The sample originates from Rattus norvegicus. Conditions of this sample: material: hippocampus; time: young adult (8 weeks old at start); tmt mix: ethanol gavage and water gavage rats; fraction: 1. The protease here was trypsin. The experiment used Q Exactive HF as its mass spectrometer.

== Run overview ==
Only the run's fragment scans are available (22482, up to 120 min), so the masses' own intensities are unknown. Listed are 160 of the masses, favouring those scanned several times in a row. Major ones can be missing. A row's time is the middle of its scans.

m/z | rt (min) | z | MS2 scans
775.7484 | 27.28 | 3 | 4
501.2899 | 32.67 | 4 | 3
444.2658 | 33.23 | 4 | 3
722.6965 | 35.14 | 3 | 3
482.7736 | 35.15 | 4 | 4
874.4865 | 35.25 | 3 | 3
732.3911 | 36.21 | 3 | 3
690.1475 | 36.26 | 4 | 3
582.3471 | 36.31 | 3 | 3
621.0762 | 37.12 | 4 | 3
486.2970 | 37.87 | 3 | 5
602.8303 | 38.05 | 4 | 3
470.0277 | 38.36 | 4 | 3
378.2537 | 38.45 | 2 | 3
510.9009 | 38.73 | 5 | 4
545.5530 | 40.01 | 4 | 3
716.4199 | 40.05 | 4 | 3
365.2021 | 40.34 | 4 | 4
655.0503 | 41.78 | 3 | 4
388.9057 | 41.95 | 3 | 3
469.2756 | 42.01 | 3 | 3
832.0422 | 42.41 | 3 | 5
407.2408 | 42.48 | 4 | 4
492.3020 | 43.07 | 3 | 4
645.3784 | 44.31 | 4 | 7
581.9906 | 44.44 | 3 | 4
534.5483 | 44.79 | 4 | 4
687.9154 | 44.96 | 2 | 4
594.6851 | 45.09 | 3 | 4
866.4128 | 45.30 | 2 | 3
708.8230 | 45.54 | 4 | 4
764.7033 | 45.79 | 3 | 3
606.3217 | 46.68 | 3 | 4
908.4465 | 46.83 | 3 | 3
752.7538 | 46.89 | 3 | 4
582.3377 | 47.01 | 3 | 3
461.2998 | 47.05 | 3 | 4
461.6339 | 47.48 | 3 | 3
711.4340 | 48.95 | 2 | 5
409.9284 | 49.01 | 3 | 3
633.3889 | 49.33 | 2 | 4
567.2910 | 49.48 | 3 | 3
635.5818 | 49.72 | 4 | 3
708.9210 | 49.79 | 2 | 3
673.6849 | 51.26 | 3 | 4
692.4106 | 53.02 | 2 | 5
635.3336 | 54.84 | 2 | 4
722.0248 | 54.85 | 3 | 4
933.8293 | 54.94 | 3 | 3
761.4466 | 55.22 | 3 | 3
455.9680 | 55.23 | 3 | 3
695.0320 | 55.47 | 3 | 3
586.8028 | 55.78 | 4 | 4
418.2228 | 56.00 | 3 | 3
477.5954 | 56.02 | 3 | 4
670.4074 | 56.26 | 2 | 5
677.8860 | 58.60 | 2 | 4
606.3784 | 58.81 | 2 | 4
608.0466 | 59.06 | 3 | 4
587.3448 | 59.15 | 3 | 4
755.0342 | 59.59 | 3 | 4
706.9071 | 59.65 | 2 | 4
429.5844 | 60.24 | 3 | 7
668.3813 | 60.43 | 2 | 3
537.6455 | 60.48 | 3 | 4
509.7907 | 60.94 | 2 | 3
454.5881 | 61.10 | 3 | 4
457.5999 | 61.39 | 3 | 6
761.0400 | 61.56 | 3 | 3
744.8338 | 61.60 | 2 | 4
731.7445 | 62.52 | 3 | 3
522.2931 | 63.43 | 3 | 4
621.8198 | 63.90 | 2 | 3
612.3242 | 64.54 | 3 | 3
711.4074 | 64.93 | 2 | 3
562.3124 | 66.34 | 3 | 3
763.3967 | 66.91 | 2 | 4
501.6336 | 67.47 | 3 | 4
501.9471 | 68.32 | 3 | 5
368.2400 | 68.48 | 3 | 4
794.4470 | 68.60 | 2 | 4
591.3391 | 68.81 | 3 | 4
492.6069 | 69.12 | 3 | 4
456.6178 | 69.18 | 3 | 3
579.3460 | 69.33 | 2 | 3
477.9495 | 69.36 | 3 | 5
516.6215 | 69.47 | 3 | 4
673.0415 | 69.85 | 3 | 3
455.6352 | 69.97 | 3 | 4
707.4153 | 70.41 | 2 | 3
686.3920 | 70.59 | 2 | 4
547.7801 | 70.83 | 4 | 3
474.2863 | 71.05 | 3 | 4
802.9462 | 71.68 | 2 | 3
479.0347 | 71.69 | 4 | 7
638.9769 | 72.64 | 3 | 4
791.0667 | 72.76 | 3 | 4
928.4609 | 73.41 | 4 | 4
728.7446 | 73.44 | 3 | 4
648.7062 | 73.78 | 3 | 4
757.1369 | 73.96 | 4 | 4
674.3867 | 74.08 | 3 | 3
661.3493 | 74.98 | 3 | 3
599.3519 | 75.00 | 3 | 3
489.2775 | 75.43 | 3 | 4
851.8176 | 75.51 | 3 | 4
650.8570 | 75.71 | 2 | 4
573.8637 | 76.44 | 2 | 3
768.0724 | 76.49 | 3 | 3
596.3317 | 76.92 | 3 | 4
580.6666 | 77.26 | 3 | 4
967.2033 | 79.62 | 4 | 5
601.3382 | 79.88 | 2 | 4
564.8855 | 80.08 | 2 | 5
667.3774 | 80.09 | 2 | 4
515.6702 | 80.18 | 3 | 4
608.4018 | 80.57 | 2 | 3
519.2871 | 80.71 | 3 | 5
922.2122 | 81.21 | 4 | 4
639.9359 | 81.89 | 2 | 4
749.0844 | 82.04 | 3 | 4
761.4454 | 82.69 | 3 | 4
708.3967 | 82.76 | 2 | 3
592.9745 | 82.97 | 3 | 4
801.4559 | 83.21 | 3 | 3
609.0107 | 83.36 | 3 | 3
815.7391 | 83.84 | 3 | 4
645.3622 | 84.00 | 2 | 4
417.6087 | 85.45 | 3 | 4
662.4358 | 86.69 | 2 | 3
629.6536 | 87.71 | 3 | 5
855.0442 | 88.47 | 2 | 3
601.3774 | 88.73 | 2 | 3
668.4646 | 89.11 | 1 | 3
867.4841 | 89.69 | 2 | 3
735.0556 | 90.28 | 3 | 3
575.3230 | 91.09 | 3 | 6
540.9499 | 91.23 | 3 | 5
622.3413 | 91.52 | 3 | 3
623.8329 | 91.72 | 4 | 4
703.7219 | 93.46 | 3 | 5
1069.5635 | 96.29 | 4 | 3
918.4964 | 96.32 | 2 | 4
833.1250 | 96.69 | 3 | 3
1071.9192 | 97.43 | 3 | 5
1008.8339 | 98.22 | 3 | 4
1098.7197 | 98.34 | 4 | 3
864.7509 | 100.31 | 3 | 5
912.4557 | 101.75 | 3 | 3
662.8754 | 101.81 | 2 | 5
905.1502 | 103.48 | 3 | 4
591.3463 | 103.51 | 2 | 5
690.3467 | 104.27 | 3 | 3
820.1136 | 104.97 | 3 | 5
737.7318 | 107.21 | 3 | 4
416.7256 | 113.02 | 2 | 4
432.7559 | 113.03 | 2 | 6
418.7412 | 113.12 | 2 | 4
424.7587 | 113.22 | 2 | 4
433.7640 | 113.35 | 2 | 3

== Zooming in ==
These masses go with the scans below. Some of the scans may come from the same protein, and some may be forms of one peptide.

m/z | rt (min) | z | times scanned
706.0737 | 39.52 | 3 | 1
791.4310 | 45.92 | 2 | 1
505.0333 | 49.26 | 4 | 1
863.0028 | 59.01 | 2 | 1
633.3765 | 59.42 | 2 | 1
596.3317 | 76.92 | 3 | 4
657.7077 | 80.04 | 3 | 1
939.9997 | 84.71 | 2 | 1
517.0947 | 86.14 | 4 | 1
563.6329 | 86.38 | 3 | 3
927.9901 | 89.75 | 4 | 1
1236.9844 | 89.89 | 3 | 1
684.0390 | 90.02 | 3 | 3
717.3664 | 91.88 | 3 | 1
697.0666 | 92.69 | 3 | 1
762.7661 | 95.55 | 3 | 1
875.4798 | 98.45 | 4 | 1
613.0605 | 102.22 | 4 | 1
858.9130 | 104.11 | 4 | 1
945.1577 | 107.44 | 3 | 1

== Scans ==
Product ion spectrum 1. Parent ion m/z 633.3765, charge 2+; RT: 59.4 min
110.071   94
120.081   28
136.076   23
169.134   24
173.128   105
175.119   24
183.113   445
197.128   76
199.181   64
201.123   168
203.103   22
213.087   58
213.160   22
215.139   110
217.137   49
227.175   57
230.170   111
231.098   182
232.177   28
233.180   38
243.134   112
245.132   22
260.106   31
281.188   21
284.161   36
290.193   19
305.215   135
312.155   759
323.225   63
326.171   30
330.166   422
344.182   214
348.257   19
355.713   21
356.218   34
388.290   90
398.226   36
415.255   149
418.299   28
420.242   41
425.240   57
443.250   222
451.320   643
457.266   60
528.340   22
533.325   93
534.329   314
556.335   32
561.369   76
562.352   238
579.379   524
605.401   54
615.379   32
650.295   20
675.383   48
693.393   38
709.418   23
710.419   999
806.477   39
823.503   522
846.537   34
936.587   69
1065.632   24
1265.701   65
Proposed sequence: VTEIIMQK[TMTpro]
Confidence: 99%
Other contenders: none in contention
Protein: Kinesin-like protein KIF21A (Kif21a, D3ZCG2)
Fragment assignments: {"451.320": "y1", "579.379": "y2", "710.419": "y3", "823.503": "y4", "936.587": "y5", "1065.632": "y6", "201.123": "b2", "330.166": "b3", "443.250": "b4", "556.335": "b5", "561.369": "y2-18", "562.352": "y2-17", "693.393": "y3-17", "806.477": "y4-17", "183.113": "b2-18", "312.155": "b3-18", "425.240": "b4-18", "173.128": "a2", "415.255": "a4", "528.340": "a5", "199.181": "internal II-28", "203.103": "internal TE-28", "213.087": "internal TE-18", "215.139": "internal EI-28", "217.137": "internal IM-28", "227.175": "internal II", "231.098": "internal TE", "243.134": "internal EI", "245.132": "internal IM", "260.106": "internal MQ", "326.171": "internal TEI-18", "344.182": "internal TEI", "356.218": "internal EII", "457.266": "internal TEII", "305.215": "intact tag"}

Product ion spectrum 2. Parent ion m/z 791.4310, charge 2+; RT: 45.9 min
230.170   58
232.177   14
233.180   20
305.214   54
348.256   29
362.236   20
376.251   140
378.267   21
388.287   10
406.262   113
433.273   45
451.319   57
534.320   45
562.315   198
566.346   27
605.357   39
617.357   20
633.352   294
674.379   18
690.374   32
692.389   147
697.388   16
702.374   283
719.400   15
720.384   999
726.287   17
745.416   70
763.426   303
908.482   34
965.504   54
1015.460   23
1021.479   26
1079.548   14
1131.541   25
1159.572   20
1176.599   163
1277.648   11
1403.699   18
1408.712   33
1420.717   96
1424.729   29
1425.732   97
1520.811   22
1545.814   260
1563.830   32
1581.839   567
Proposed sequence: [TMTpro]-TPNGPNMDK[TMTpro]
Confidence: 90%
Other contenders: none in contention
Protein: Heat shock protein 105 kDa (Hsph1, Q66HA8)
Fragment assignments: {"451.319": "y1", "566.346": "y2", "697.388": "y3", "908.482": "y5", "965.504": "y6", "1079.548": "y7", "1176.599": "y8", "406.262": "b1", "617.357": "b3", "674.379": "b4", "1131.541": "b8", "1159.572": "y8-17", "378.267": "a1", "305.214": "intact tag"}

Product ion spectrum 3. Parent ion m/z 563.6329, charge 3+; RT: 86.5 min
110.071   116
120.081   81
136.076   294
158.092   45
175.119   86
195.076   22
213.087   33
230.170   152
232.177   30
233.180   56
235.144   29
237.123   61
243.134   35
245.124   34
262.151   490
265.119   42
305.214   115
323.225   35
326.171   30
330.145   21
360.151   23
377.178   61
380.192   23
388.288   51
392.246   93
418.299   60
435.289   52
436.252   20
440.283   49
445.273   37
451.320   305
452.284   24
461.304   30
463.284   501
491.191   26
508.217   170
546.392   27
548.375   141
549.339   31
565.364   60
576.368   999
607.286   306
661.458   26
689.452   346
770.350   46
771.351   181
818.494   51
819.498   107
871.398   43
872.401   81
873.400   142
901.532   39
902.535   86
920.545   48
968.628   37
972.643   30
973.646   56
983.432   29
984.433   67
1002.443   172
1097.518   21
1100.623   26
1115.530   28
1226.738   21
Proposed sequence: [TMTpro]-SAIIETYVMDSR
Confidence: 99%
Other contenders: none in contention
Protein: GRIP1-associated protein 1 (Gripap1, Q9JHZ4)
Fragment assignments: {"175.119": "y1", "262.151": "y2", "377.178": "y3", "508.217": "y4", "607.286": "y5", "770.350": "y6", "871.398": "y7", "392.246": "b1", "463.284": "b2", "576.368": "b3", "689.452": "b4", "818.494": "b5", "158.092": "y1-17", "245.124": "y2-17", "360.151": "y3-17", "491.191": "y4-17", "445.273": "b2-18", "901.532": "b6-18", "435.289": "a2", "548.375": "a3", "661.458": "a4", "237.123": "internal TY-28", "243.134": "internal IE", "265.119": "internal TY", "136.076": "Y immonium", "305.214": "intact tag"}

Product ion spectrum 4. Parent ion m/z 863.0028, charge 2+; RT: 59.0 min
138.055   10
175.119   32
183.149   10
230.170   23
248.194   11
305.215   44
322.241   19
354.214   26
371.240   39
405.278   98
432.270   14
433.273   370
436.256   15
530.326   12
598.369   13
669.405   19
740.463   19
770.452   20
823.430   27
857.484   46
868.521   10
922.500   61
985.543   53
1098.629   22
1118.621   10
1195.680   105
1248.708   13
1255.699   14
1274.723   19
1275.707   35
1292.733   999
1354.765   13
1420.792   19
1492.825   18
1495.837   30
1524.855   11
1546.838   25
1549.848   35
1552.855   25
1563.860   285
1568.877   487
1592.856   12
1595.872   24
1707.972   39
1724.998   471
Proposed sequence: [TMTpro]-QPPIQSTAGAVPVR
Confidence: 99%
Other contenders: none in contention
Protein: Microfibrillar-associated protein 1A (Mfap1a, D4ACM9)
Fragment assignments: {"175.119": "y1", "371.240": "y3", "598.369": "y6", "669.405": "y7", "770.452": "y8", "857.484": "y9", "985.543": "y10", "1098.629": "y11", "1195.680": "y12", "1292.733": "y13", "433.273": "b1", "530.326": "b2", "740.463": "b4", "868.521": "b5", "1255.699": "b10", "1354.765": "b11", "354.214": "y3-17", "1274.723": "y13-18", "1275.707": "y13-17", "405.278": "a1", "1724.998": "precursor", "436.256": "internal PPIQ", "305.215": "intact tag"}

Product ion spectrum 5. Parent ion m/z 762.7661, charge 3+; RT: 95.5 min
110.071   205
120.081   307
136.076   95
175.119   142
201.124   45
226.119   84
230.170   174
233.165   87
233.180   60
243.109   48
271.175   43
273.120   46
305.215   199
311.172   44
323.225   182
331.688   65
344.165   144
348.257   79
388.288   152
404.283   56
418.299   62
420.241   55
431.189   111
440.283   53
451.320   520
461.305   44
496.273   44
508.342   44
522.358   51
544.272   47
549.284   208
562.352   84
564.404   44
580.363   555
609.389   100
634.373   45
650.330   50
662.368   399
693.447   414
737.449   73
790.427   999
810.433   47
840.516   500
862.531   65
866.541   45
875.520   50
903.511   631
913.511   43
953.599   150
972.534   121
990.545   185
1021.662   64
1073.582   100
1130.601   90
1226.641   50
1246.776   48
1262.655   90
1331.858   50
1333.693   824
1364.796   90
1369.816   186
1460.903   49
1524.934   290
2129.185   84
Proposed sequence: [TMTpro]-DEIQISTGNALFIEK[TMTpro]
Confidence: 99%
Other contenders: none in contention
Protein: Serine protease inhibitor A3N (Serpina3n, P09006)
Fragment assignments: {"451.320": "y1", "580.363": "y2", "693.447": "y3", "840.516": "y4", "953.599": "y5", "420.241": "b1", "549.284": "b2", "662.368": "b3", "790.427": "b4", "903.511": "b5", "990.545": "b6", "1262.655": "b9", "1333.693": "b10", "562.352": "y2-18", "972.534": "b6-18", "1073.582": "b7-18", "1130.601": "b8-18", "634.373": "a3", "875.520": "a5", "201.124": "internal IS", "243.109": "internal GNA", "273.120": "internal TGN", "120.081": "F immonium", "305.215": "intact tag"}

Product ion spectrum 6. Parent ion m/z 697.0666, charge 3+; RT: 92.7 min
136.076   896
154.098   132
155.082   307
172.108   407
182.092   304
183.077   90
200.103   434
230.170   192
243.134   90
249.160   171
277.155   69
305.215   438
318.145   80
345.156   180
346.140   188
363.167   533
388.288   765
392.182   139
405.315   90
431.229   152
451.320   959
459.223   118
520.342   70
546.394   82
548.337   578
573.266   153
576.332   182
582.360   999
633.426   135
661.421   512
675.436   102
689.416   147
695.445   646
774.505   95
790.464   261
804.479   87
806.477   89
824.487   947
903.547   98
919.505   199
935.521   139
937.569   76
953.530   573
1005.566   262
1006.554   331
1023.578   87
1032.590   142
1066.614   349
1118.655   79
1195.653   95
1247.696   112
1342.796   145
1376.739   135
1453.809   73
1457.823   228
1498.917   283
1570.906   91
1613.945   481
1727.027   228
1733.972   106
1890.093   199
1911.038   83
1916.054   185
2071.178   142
Proposed sequence: QAYIDK[TMTpro]LEELMK[TMTpro]
Confidence: 99%
Other contenders: none in contention
Protein: Heat shock protein 105 kDa (Hsph1, Q66HA8)
Fragment assignments: {"451.320": "y1", "582.360": "y2", "695.445": "y3", "824.487": "y4", "953.530": "y5", "1066.614": "y6", "1498.917": "y7", "1613.945": "y8", "1727.027": "y9", "1890.093": "y10", "200.103": "b2", "363.167": "b3", "1023.578": "b6", "806.477": "y4-18", "935.521": "y5-18", "182.092": "b2-18", "183.077": "b2-17", "345.156": "b3-18", "346.140": "b3-17", "459.223": "b4-17", "573.266": "b5-18", "1005.566": "b6-18", "1006.554": "b6-17", "1118.655": "b7-18", "1247.696": "b8-18", "1376.739": "b9-18", "172.108": "a2", "243.134": "internal LE", "249.160": "internal YI-28", "277.155": "internal YI", "392.182": "internal YID", "520.342": "internal DK[TMTpro]-28", "546.394": "internal K[TMTpro]L", "548.337": "internal DK[TMTpro]", "661.421": "internal IDK[TMTpro]", "675.436": "internal K[TMTpro]LE", "774.505": "internal IDK[TMTpro]L", "790.464": "internal DK[TMTpro]LE", "804.479": "internal K[TMTpro]LEE", "136.076": "Y immonium", "305.215": "intact tag"}

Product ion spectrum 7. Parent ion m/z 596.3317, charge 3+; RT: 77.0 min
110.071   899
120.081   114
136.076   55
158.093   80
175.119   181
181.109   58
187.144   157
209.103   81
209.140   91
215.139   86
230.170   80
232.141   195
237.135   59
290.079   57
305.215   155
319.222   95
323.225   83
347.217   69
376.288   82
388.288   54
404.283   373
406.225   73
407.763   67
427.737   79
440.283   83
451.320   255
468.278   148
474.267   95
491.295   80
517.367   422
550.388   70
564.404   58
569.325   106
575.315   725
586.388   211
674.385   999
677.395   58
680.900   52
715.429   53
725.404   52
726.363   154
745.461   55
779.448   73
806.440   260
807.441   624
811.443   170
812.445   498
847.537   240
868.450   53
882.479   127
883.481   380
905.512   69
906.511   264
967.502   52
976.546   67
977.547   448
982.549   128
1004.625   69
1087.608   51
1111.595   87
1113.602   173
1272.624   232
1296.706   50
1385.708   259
Proposed sequence: no reliable match

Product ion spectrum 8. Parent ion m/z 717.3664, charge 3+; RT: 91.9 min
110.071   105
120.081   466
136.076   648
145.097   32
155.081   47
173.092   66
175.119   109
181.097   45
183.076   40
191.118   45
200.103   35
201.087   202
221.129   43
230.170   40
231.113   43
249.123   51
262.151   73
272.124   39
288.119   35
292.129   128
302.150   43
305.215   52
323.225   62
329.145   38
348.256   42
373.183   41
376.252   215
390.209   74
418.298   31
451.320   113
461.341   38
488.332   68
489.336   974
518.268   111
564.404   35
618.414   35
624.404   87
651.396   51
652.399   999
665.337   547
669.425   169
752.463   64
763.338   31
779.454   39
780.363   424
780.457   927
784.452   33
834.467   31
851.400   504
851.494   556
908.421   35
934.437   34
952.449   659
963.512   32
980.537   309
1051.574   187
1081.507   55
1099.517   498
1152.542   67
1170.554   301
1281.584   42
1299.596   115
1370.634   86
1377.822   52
Proposed sequence: [TMTpro]-ALYQAEAFTADFQQSR
Confidence: 99%
Other contenders: none in contention
Protein: Serine protease inhibitor A3N (Serpina3n, P09006)
Fragment assignments: {"175.119": "y1", "262.151": "y2", "390.209": "y3", "518.268": "y4", "665.337": "y5", "780.363": "y6", "851.400": "y7", "952.449": "y8", "1099.517": "y9", "1170.554": "y10", "1299.596": "y11", "1370.634": "y12", "376.252": "b1", "489.336": "b2", "652.399": "b3", "780.457": "b4", "851.494": "b5", "980.537": "b6", "1051.574": "b7", "373.183": "y3-17", "763.338": "y6-17", "934.437": "y8-18", "1081.507": "y9-18", "1152.542": "y10-18", "1281.584": "y11-18", "834.467": "b5-17", "963.512": "b6-17", "348.256": "a1", "461.341": "a2", "624.404": "a3", "752.463": "a4", "145.097": "internal TA-28", "155.081": "internal TA-18", "173.092": "internal TA", "183.076": "internal AE-18", "200.103": "internal QA", "201.087": "internal AE", "221.129": "internal FT-28", "231.113": "internal FT-18", "249.123": "internal FT", "272.124": "internal AEA", "288.119": "internal TAD", "292.129": "internal YQ", "329.145": "internal QAE", "120.081": "F immonium", "136.076": "Y immonium", "305.215": "intact tag"}

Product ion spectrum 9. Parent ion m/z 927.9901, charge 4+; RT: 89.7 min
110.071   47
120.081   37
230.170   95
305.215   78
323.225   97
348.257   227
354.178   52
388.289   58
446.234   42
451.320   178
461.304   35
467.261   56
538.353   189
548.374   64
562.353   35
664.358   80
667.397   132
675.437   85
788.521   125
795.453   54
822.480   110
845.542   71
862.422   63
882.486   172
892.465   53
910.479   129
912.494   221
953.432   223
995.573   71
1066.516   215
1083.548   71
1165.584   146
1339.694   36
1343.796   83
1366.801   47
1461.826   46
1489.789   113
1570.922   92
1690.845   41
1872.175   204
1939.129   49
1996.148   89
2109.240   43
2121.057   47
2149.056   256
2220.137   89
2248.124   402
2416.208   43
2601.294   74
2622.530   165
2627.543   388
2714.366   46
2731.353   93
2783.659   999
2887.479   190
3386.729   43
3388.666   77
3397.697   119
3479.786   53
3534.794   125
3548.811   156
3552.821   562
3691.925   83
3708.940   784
Proposed sequence: [TMTpro]-GSNTC[Carbamidomethyl]ELVFEDC[Carbamidomethyl]K[TMTpro]VPAANILSQESK[TMTpro]
Confidence: 99%
Other contenders: none in contention
Protein: Isovaleryl-CoA dehydrogenase, mitochondrial (Ivd, P12007)
Fragment assignments: {"451.320": "y1", "538.353": "y2", "667.397": "y3", "795.453": "y4", "882.486": "y5", "995.573": "y6", "1461.826": "y11", "664.358": "b4", "953.432": "b6", "1066.516": "b7", "1165.584": "b8", "2149.056": "b13", "2248.124": "b14", "2416.208": "b16", "2601.294": "b18", "2714.366": "b19", "2121.057": "a13", "2220.137": "a14", "3708.940": "precursor", "354.178": "internal PAAN", "467.261": "internal PAANI", "120.081": "F immonium", "305.215": "intact tag"}

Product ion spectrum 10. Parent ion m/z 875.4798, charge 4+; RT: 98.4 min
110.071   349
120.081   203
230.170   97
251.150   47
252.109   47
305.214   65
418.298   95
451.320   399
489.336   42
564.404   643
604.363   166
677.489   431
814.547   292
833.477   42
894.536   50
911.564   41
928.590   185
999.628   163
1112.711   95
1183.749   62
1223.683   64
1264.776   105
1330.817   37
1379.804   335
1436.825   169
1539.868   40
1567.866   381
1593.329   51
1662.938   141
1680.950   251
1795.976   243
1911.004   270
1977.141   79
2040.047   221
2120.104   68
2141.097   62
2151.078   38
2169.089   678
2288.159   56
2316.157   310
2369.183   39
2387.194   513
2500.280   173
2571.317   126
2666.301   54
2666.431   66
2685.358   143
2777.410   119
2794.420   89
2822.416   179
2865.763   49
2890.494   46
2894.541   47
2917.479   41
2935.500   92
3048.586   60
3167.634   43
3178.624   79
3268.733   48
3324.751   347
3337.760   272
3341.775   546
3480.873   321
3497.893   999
Proposed sequence: [TMTpro]-LADIDK[TMTpro]DGMLDDEEFALANHLIK[TMTpro]
Confidence: 99%
Other contenders: none in contention
Protein: EH domain-containing protein 3 (Ehd3, Q8R491)
Fragment assignments: {"451.320": "y1", "564.404": "y2", "677.489": "y3", "814.547": "y4", "928.590": "y5", "999.628": "y6", "1112.711": "y7", "1183.749": "y8", "1330.817": "y9", "2120.104": "y16", "418.298": "b1", "489.336": "b2", "604.363": "b3", "1264.776": "b6", "1379.804": "b7", "1436.825": "b8", "1567.866": "b9", "1680.950": "b10", "1795.976": "b11", "1911.004": "b12", "2040.047": "b13", "2169.089": "b14", "2316.157": "b15", "2387.194": "b16", "2500.280": "b17", "2571.317": "b18", "2685.358": "b19", "2822.416": "b20", "2935.500": "b21", "3048.586": "b22", "911.564": "y5-17", "1662.938": "b10-18", "2151.078": "b14-18", "2369.183": "b16-18", "2917.479": "b21-18", "1539.868": "a9", "2141.097": "a14", "2288.159": "a15", "2794.420": "a20", "251.150": "internal HL", "252.109": "internal NH", "110.071": "H immonium", "120.081": "F immonium", "305.214": "intact tag"}

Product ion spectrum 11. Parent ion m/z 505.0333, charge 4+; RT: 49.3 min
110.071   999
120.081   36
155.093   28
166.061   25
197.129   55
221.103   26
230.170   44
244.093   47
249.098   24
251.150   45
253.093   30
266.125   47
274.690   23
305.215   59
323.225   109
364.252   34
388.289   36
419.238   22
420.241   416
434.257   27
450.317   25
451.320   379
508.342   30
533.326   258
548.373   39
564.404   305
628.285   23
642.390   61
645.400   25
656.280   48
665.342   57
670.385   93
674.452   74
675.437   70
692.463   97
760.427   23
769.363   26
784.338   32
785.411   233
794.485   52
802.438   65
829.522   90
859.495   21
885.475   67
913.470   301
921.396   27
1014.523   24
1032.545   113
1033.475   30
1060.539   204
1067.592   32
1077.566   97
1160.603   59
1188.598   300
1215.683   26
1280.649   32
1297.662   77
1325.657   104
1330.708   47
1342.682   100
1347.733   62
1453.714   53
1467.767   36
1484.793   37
Proposed sequence: [TMTpro]-DLHDQFQHQLK[TMTpro]
Confidence: 99%
Other contenders: none in contention
Protein: Vacuolar protein sorting-associated protein 11 homolog (Vps11, D3ZTB4)
Fragment assignments: {"451.320": "y1", "564.404": "y2", "692.463": "y3", "829.522": "y4", "1347.733": "y8", "1484.793": "y9", "420.241": "b1", "533.326": "b2", "670.385": "b3", "785.411": "b4", "913.470": "b5", "1060.539": "b6", "1188.598": "b7", "1325.657": "b8", "1453.714": "b9", "674.452": "y3-18", "675.437": "y3-17", "1215.683": "y7-17", "1330.708": "y8-17", "1467.767": "y9-17", "642.390": "a3", "885.475": "a5", "1032.545": "a6", "1160.603": "a7", "1297.662": "a8", "244.093": "internal DQ", "251.150": "internal LH", "253.093": "internal HD", "266.125": "internal QH", "110.071": "H immonium", "120.081": "F immonium", "305.215": "intact tag"}

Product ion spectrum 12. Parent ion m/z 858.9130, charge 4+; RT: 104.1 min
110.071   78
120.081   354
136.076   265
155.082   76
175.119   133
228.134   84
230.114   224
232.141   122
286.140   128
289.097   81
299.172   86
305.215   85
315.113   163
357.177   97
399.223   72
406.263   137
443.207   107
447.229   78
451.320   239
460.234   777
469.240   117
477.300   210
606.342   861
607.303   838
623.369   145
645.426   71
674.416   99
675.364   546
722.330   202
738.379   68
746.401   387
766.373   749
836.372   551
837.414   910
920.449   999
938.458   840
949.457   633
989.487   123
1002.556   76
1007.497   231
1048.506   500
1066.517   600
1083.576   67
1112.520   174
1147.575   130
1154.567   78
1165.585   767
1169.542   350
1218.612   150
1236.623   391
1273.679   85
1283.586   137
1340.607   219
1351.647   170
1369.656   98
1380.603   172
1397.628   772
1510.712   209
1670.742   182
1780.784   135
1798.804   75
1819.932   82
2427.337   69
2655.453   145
Proposed sequence: [TMTpro]-TAEC[Carbamidomethyl]ATQVALDGIQC[Carbamidomethyl]LGGNGYINDFPMGR
Confidence: 99%
Other contenders: none in contention
Protein: Isovaleryl-CoA dehydrogenase, mitochondrial (Ivd, P12007)
Fragment assignments: {"175.119": "y1", "232.141": "y2", "460.234": "y4", "607.303": "y5", "722.330": "y6", "836.372": "y7", "949.457": "y8", "1112.520": "y9", "1169.542": "y10", "1283.586": "y11", "1340.607": "y12", "1397.628": "y13", "1510.712": "y14", "1670.742": "y15", "1798.804": "y16", "406.263": "b1", "477.300": "b2", "606.342": "b3", "766.373": "b4", "837.414": "b5", "938.458": "b6", "1066.517": "b7", "1165.585": "b8", "1236.623": "b9", "443.207": "y4-17", "1380.603": "y13-17", "1780.784": "y16-18", "920.449": "b6-18", "1048.506": "b7-18", "1147.575": "b8-18", "1218.612": "b9-18", "738.379": "a4", "228.134": "internal QV", "230.114": "internal TQ", "286.140": "internal LDG", "289.097": "internal QC[Carbamidomethyl]", "299.172": "internal QVA", "357.177": "internal ALDG", "399.223": "internal VALD", "120.081": "F immonium", "136.076": "Y immonium", "305.215": "intact tag"}

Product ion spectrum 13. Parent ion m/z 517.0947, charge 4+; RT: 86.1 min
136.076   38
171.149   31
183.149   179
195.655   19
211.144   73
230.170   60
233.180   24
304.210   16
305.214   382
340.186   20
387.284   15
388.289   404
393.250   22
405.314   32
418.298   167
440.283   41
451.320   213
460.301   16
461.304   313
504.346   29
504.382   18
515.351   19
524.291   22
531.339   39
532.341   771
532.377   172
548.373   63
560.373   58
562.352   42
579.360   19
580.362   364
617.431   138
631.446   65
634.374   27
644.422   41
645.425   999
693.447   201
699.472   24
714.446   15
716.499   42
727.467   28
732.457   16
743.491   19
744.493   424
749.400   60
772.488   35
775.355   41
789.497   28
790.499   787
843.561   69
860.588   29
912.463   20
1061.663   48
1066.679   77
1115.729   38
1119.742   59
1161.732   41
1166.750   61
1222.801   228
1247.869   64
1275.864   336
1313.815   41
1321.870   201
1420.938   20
Proposed sequence: [TMTpro]-LNLVVK[TMTpro]PLEK[TMTpro]
Confidence: 99%
Other contenders: none in contention
Protein: Ubiquitin-like protein 4A (Ubl4a, B2GV38)
Fragment assignments: {"451.320": "y1", "580.362": "y2", "693.447": "y3", "790.499": "y4", "1222.801": "y5", "1321.870": "y6", "1420.938": "y7", "418.298": "b1", "532.341": "b2", "645.425": "b3", "744.493": "b4", "843.561": "b5", "1275.864": "b6", "562.352": "y2-18", "772.488": "y4-18", "727.467": "b4-17", "504.346": "a2", "617.431": "a3", "716.499": "a4", "1247.869": "a6", "183.149": "internal PL-28", "211.144": "internal PL", "340.186": "internal PLE", "504.382": "internal VK[TMTpro]-28", "532.377": "internal VK[TMTpro]", "631.446": "internal VVK[TMTpro]", "305.214": "intact tag"}

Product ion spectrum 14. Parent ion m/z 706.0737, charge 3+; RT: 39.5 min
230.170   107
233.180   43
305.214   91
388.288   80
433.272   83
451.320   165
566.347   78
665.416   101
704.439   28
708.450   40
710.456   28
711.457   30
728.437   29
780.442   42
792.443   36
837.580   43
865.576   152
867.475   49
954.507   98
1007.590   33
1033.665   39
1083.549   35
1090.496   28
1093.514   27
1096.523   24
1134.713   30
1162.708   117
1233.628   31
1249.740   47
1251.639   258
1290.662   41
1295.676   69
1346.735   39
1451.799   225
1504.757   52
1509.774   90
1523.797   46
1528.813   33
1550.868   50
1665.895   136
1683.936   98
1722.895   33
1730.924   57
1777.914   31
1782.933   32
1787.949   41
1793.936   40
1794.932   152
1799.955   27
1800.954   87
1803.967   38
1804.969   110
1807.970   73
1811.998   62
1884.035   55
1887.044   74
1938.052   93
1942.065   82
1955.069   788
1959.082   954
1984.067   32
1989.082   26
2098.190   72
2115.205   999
Proposed sequence: [TMTpro]-QK[TMTpro]PAESSDVDK[TMTpro]
Confidence: 99%
Other contenders: none in contention
Protein: Heat shock protein 105 kDa (Hsph1, Q66HA8)
Fragment assignments: {"451.320": "y1", "566.347": "y2", "665.416": "y3", "780.442": "y4", "867.475": "y5", "954.507": "y6", "1083.549": "y7", "1251.639": "y9", "1683.936": "y10", "433.272": "b1", "865.576": "b2", "1033.665": "b4", "1162.708": "b5", "1249.740": "b6", "1451.799": "b8", "1550.868": "b9", "1665.895": "b10", "1233.628": "y9-18", "837.580": "a2", "1134.713": "a5", "305.214": "intact tag"}

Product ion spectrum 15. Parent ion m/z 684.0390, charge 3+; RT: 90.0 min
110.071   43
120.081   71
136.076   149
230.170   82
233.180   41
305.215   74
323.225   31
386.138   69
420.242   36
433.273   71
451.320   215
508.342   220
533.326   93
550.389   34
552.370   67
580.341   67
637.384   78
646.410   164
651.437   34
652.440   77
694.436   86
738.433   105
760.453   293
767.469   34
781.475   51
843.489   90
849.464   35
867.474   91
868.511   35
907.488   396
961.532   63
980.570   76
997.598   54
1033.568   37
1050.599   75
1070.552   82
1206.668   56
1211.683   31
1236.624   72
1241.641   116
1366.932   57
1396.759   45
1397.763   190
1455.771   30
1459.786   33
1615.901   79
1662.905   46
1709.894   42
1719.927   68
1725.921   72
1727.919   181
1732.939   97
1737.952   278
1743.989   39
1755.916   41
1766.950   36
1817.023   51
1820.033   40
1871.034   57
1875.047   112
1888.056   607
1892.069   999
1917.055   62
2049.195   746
Proposed sequence: [TMTpro]-DLLNM[Oxidation]YIETEGK[TMTpro]
Confidence: 99%
Other contenders: none in contention
Protein: Heat shock protein 105 kDa (Hsph1, Q66HA8)
Fragment assignments: {"451.320": "y1", "508.342": "y2", "637.384": "y3", "738.433": "y4", "867.474": "y5", "420.242": "b1", "533.326": "b2", "646.410": "b3", "760.453": "b4", "907.488": "b5", "1070.552": "b6", "849.464": "y5-18", "843.489": "b5-64", "136.076": "Y immonium", "305.215": "intact tag"}

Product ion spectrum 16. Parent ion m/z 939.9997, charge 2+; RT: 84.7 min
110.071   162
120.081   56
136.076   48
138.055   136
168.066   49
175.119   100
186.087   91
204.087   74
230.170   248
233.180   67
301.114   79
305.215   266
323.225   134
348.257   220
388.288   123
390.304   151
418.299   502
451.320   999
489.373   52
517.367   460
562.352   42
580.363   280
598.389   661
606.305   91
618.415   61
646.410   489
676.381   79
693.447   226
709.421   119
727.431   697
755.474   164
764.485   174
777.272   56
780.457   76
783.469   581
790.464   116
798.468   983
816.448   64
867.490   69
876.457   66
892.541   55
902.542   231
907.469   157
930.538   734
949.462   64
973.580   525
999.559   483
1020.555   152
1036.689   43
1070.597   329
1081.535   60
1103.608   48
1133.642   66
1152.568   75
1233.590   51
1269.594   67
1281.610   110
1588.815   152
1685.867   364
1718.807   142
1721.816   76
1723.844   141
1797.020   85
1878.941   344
Proposed sequence: [TMTpro]-LVEHFC[Trioxidation]AEFK[TMTpro]
Confidence: 90%
Other contenders: none in contention
Protein: Heat shock protein 105 kDa (Hsph1, Q66HA8)
Fragment assignments: {"451.320": "y1", "598.389": "y2", "727.431": "y3", "798.468": "y4", "949.462": "y5", "1233.590": "y7", "418.299": "b1", "517.367": "b2", "646.410": "b3", "783.469": "b4", "930.538": "b5", "1081.535": "b6", "1152.568": "b7", "1281.610": "b8", "709.421": "y3-18", "780.457": "y4-18", "390.304": "a1", "489.373": "a2", "618.415": "a3", "755.474": "a4", "902.542": "a5", "110.071": "H immonium", "120.081": "F immonium", "305.215": "intact tag"}

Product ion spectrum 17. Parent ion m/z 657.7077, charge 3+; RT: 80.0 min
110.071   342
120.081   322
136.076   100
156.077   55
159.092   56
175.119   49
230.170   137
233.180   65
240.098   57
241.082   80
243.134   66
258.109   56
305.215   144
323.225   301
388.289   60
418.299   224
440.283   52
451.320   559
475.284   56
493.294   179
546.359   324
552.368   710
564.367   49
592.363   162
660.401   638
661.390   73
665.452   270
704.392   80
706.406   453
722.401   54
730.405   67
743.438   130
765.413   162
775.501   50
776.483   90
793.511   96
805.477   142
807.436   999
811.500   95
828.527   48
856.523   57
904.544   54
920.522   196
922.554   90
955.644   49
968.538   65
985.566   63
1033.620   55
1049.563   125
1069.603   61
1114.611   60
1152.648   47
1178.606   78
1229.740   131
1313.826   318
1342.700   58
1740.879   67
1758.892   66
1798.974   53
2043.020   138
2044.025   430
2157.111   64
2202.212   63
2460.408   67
Proposed sequence: [TMTpro]-LQNM[Oxidation]LEEQLTK[TMTpro]
Confidence: 99%
Other contenders: none in contention
Protein: GRIP1-associated protein 1 (Gripap1, Q9JHZ4)
Fragment assignments: {"451.320": "y1", "552.368": "y2", "665.452": "y3", "793.511": "y4", "922.554": "y5", "418.299": "b1", "546.359": "b2", "660.401": "b3", "807.436": "b4", "920.522": "b5", "1049.563": "b6", "1178.606": "b7", "775.501": "y4-18", "776.483": "y4-17", "904.544": "y5-18", "743.438": "b4-64", "856.523": "b5-64", "985.566": "b6-64", "1114.611": "b7-64", "240.098": "internal EQ-18", "243.134": "internal LE", "258.109": "internal EQ", "305.215": "intact tag"}

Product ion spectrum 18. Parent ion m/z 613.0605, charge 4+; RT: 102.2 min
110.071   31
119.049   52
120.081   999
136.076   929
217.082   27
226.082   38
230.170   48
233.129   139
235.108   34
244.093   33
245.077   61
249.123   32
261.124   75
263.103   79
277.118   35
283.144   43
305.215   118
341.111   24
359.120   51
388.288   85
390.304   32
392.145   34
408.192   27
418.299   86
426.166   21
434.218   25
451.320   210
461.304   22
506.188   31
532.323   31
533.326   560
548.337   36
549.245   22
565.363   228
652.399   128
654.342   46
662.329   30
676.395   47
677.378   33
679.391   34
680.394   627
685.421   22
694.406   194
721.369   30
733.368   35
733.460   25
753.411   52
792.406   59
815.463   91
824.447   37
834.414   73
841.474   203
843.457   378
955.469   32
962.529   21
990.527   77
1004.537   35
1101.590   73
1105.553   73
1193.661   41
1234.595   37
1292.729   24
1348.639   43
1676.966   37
Proposed sequence: [TMTpro]-IDFYFDENPYFENK[TMTpro]
Confidence: 99%
Other contenders: none in contention
Protein: Protein SET (Set, Q63945)
Fragment assignments: {"451.320": "y1", "565.363": "y2", "694.406": "y3", "841.474": "y4", "1004.537": "y5", "1101.590": "y6", "418.299": "b1", "533.326": "b2", "680.394": "b3", "843.457": "b4", "990.527": "b5", "1105.553": "b6", "1234.595": "b7", "1348.639": "b8", "548.337": "y2-17", "676.395": "y3-18", "677.378": "y3-17", "824.447": "y4-17", "390.304": "a1", "652.399": "a3", "815.463": "a4", "962.529": "a5", "217.082": "internal DE-28", "226.082": "internal EN-18", "233.129": "internal PY-28", "235.108": "internal DF-28", "244.093": "internal EN", "245.077": "internal DE", "249.123": "internal FE-28", "261.124": "internal PY", "263.103": "internal DF", "277.118": "internal FE", "341.111": "internal DEN-18", "359.120": "internal DEN", "392.145": "internal FDE", "408.192": "internal PYF", "426.166": "internal DFY", "506.188": "internal FDEN", "120.081": "F immonium", "136.076": "Y immonium", "305.215": "intact tag"}

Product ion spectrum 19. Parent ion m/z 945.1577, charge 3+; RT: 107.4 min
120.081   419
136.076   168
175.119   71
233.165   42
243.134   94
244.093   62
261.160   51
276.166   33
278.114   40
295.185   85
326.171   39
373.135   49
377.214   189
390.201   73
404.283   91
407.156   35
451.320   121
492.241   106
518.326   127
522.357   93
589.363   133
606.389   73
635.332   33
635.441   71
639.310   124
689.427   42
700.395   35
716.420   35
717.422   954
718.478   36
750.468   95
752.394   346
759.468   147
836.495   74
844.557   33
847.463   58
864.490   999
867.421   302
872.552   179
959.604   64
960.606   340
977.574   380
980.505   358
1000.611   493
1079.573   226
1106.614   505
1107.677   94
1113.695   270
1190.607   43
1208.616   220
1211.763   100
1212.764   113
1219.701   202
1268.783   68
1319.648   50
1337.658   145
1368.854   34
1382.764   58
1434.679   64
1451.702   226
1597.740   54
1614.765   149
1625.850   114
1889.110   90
Proposed sequence: [TMTpro]-VNAQFLELYNEEVLDLFDTTR
Confidence: 99%
Other contenders: none in contention
Protein: Kinesin-like protein KIF21A (Kif21a, D3ZCG2)
Fragment assignments: {"175.119": "y1", "276.166": "y2", "377.214": "y3", "492.241": "y4", "639.310": "y5", "752.394": "y6", "867.421": "y7", "980.505": "y8", "1079.573": "y9", "1208.616": "y10", "1337.658": "y11", "1451.702": "y12", "1614.765": "y13", "404.283": "b1", "518.326": "b2", "589.363": "b3", "717.422": "b4", "864.490": "b5", "977.574": "b6", "1106.614": "b7", "1219.701": "b8", "1382.764": "b9", "1625.850": "b11", "1190.607": "y10-18", "1319.648": "y11-18", "1434.679": "y12-17", "1597.740": "y13-17", "700.395": "b4-17", "847.463": "b5-17", "689.427": "a4", "836.495": "a5", "233.165": "internal FL-28", "243.134": "internal LE", "244.093": "internal NE", "261.160": "internal FL", "278.114": "internal YN", "373.135": "internal NEE", "390.201": "internal FLE", "407.156": "internal YNE", "120.081": "F immonium", "136.076": "Y immonium"}

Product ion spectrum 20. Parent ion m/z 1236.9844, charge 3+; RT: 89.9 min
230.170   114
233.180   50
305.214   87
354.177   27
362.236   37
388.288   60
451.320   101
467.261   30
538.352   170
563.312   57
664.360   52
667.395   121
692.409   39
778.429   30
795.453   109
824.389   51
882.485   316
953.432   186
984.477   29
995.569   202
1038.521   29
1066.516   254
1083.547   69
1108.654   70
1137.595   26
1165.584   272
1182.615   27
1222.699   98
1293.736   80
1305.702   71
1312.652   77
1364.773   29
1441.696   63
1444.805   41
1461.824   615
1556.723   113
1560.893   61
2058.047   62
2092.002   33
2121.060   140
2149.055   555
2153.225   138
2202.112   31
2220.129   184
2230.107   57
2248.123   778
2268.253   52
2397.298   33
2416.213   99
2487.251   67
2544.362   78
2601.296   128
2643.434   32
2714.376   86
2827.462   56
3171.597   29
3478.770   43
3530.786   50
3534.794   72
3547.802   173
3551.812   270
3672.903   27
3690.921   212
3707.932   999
Same neutral mass as scan 9, in a different charge state and at about the same time. The peaks in common include that scan's b19, y1, y2, y3, y4, y5, y6 and y11.
Proposed sequence: [TMTpro]-GSNTC[Carbamidomethyl]ELVFEDC[Carbamidomethyl]K[TMTpro]VPAANILSQESK[TMTpro]
Confidence: 99%
Other contenders: none in contention
Protein: Isovaleryl-CoA dehydrogenase, mitochondrial (Ivd, P12007)
Fragment assignments: {"451.320": "y1", "538.352": "y2", "667.395": "y3", "795.453": "y4", "882.485": "y5", "995.569": "y6", "1108.654": "y7", "1222.699": "y8", "1293.736": "y9", "1364.773": "y10", "1461.824": "y11", "1560.893": "y12", "2153.225": "y14", "2268.253": "y15", "2397.298": "y16", "2544.362": "y17", "2643.434": "y18", "362.236": "b1", "563.312": "b3", "664.360": "b4", "824.389": "b5", "953.432": "b6", "1066.516": "b7", "1165.584": "b8", "1312.652": "b9", "1441.696": "b10", "1556.723": "b11", "2149.055": "b13", "2248.123": "b14", "2416.213": "b16", "2487.251": "b17", "2601.296": "b18", "2714.376": "b19", "2827.462": "b20", "3171.597": "b23", "778.429": "y4-17", "1444.805": "y11-17", "2230.107": "b14-18", "1038.521": "a7", "1137.595": "a8", "2121.060": "a13", "2220.129": "a14", "354.177": "internal PAAN", "467.261": "internal PAANI", "692.409": "internal C[Carbamidomethyl]K[TMTpro]V", "305.214": "intact tag"}

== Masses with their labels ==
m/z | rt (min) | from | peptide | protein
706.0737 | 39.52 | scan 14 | [TMTpro]-QK[TMTpro]PAESSDVDK[TMTpro] | Hsph1
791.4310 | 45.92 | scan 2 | [TMTpro]-TPNGPNMDK[TMTpro] | Hsph1
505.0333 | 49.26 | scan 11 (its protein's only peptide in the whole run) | [TMTpro]-DLHDQFQHQLK[TMTpro] | Vps11 (rests on one peptide)
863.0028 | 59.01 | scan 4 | [TMTpro]-QPPIQSTAGAVPVR | Mfap1a
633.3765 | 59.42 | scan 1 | VTEIIMQK[TMTpro] | Kif21a
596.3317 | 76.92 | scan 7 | not assigned | -
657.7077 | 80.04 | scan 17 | [TMTpro]-LQNM[Oxidation]LEEQLTK[TMTpro] | Gripap1
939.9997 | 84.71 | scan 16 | [TMTpro]-LVEHFC[Trioxidation]AEFK[TMTpro] | Hsph1
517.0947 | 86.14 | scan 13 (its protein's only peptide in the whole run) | [TMTpro]-LNLVVK[TMTpro]PLEK[TMTpro] | Ubl4a (rests on one peptide)
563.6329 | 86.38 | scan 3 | [TMTpro]-SAIIETYVMDSR | Gripap1
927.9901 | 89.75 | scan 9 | [TMTpro]-GSNTC[Carbamidomethyl]ELVFEDC[Carbamidomethyl]K[TMTpro]VPAANILSQESK[TMTpro] | Ivd
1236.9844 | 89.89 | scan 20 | [TMTpro]-GSNTC[Carbamidomethyl]ELVFEDC[Carbamidomethyl]K[TMTpro]VPAANILSQESK[TMTpro] | Ivd
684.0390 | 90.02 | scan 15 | [TMTpro]-DLLNM[Oxidation]YIETEGK[TMTpro] | Hsph1
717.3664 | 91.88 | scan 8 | [TMTpro]-ALYQAEAFTADFQQSR | Serpina3n
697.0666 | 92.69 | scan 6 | QAYIDK[TMTpro]LEELMK[TMTpro] | Hsph1
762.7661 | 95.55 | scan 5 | [TMTpro]-DEIQISTGNALFIEK[TMTpro] | Serpina3n
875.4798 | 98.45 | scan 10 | [TMTpro]-LADIDK[TMTpro]DGMLDDEEFALANHLIK[TMTpro] | Ehd3
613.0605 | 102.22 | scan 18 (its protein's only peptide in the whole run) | [TMTpro]-IDFYFDENPYFENK[TMTpro] | Set (rests on one peptide)
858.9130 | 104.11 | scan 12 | [TMTpro]-TAEC[Carbamidomethyl]ATQVALDGIQC[Carbamidomethyl]LGGNGYINDFPMGR | Ivd
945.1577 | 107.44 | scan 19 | [TMTpro]-VNAQFLELYNEEVLDLFDTTR | Kif21a

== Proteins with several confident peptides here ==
- Scans 1 and 19: 2 peptides of Kinesin-like protein KIF21A (Kif21a, D3ZCG2). These scans cover residues 144-164 and 932-939 of its 1672 residues.
- Scans 2, 6, 14, 15 and 16: 5 peptides of Heat shock protein 105 kDa (Hsph1, Q66HA8). These scans cover residues 240-249, 520-530, 610-621, 687-698 and 816-824 of its 858 residues.
- Scans 3 and 17: 2 peptides of GRIP1-associated protein 1 (Gripap1, Q9JHZ4). These scans cover residues 743-754 and 791-801 of its 837 residues.
- Scans 5 and 8: 2 peptides of Serine protease inhibitor A3N (Serpina3n, P09006). These scans cover residues 129-143 and 157-172 of its 418 residues.
- Scans 9, 12 and 20: 2 peptides of Isovaleryl-CoA dehydrogenase, mitochondrial (Ivd, P12007). These scans cover residues 248-272 and 365-393 of its 424 residues.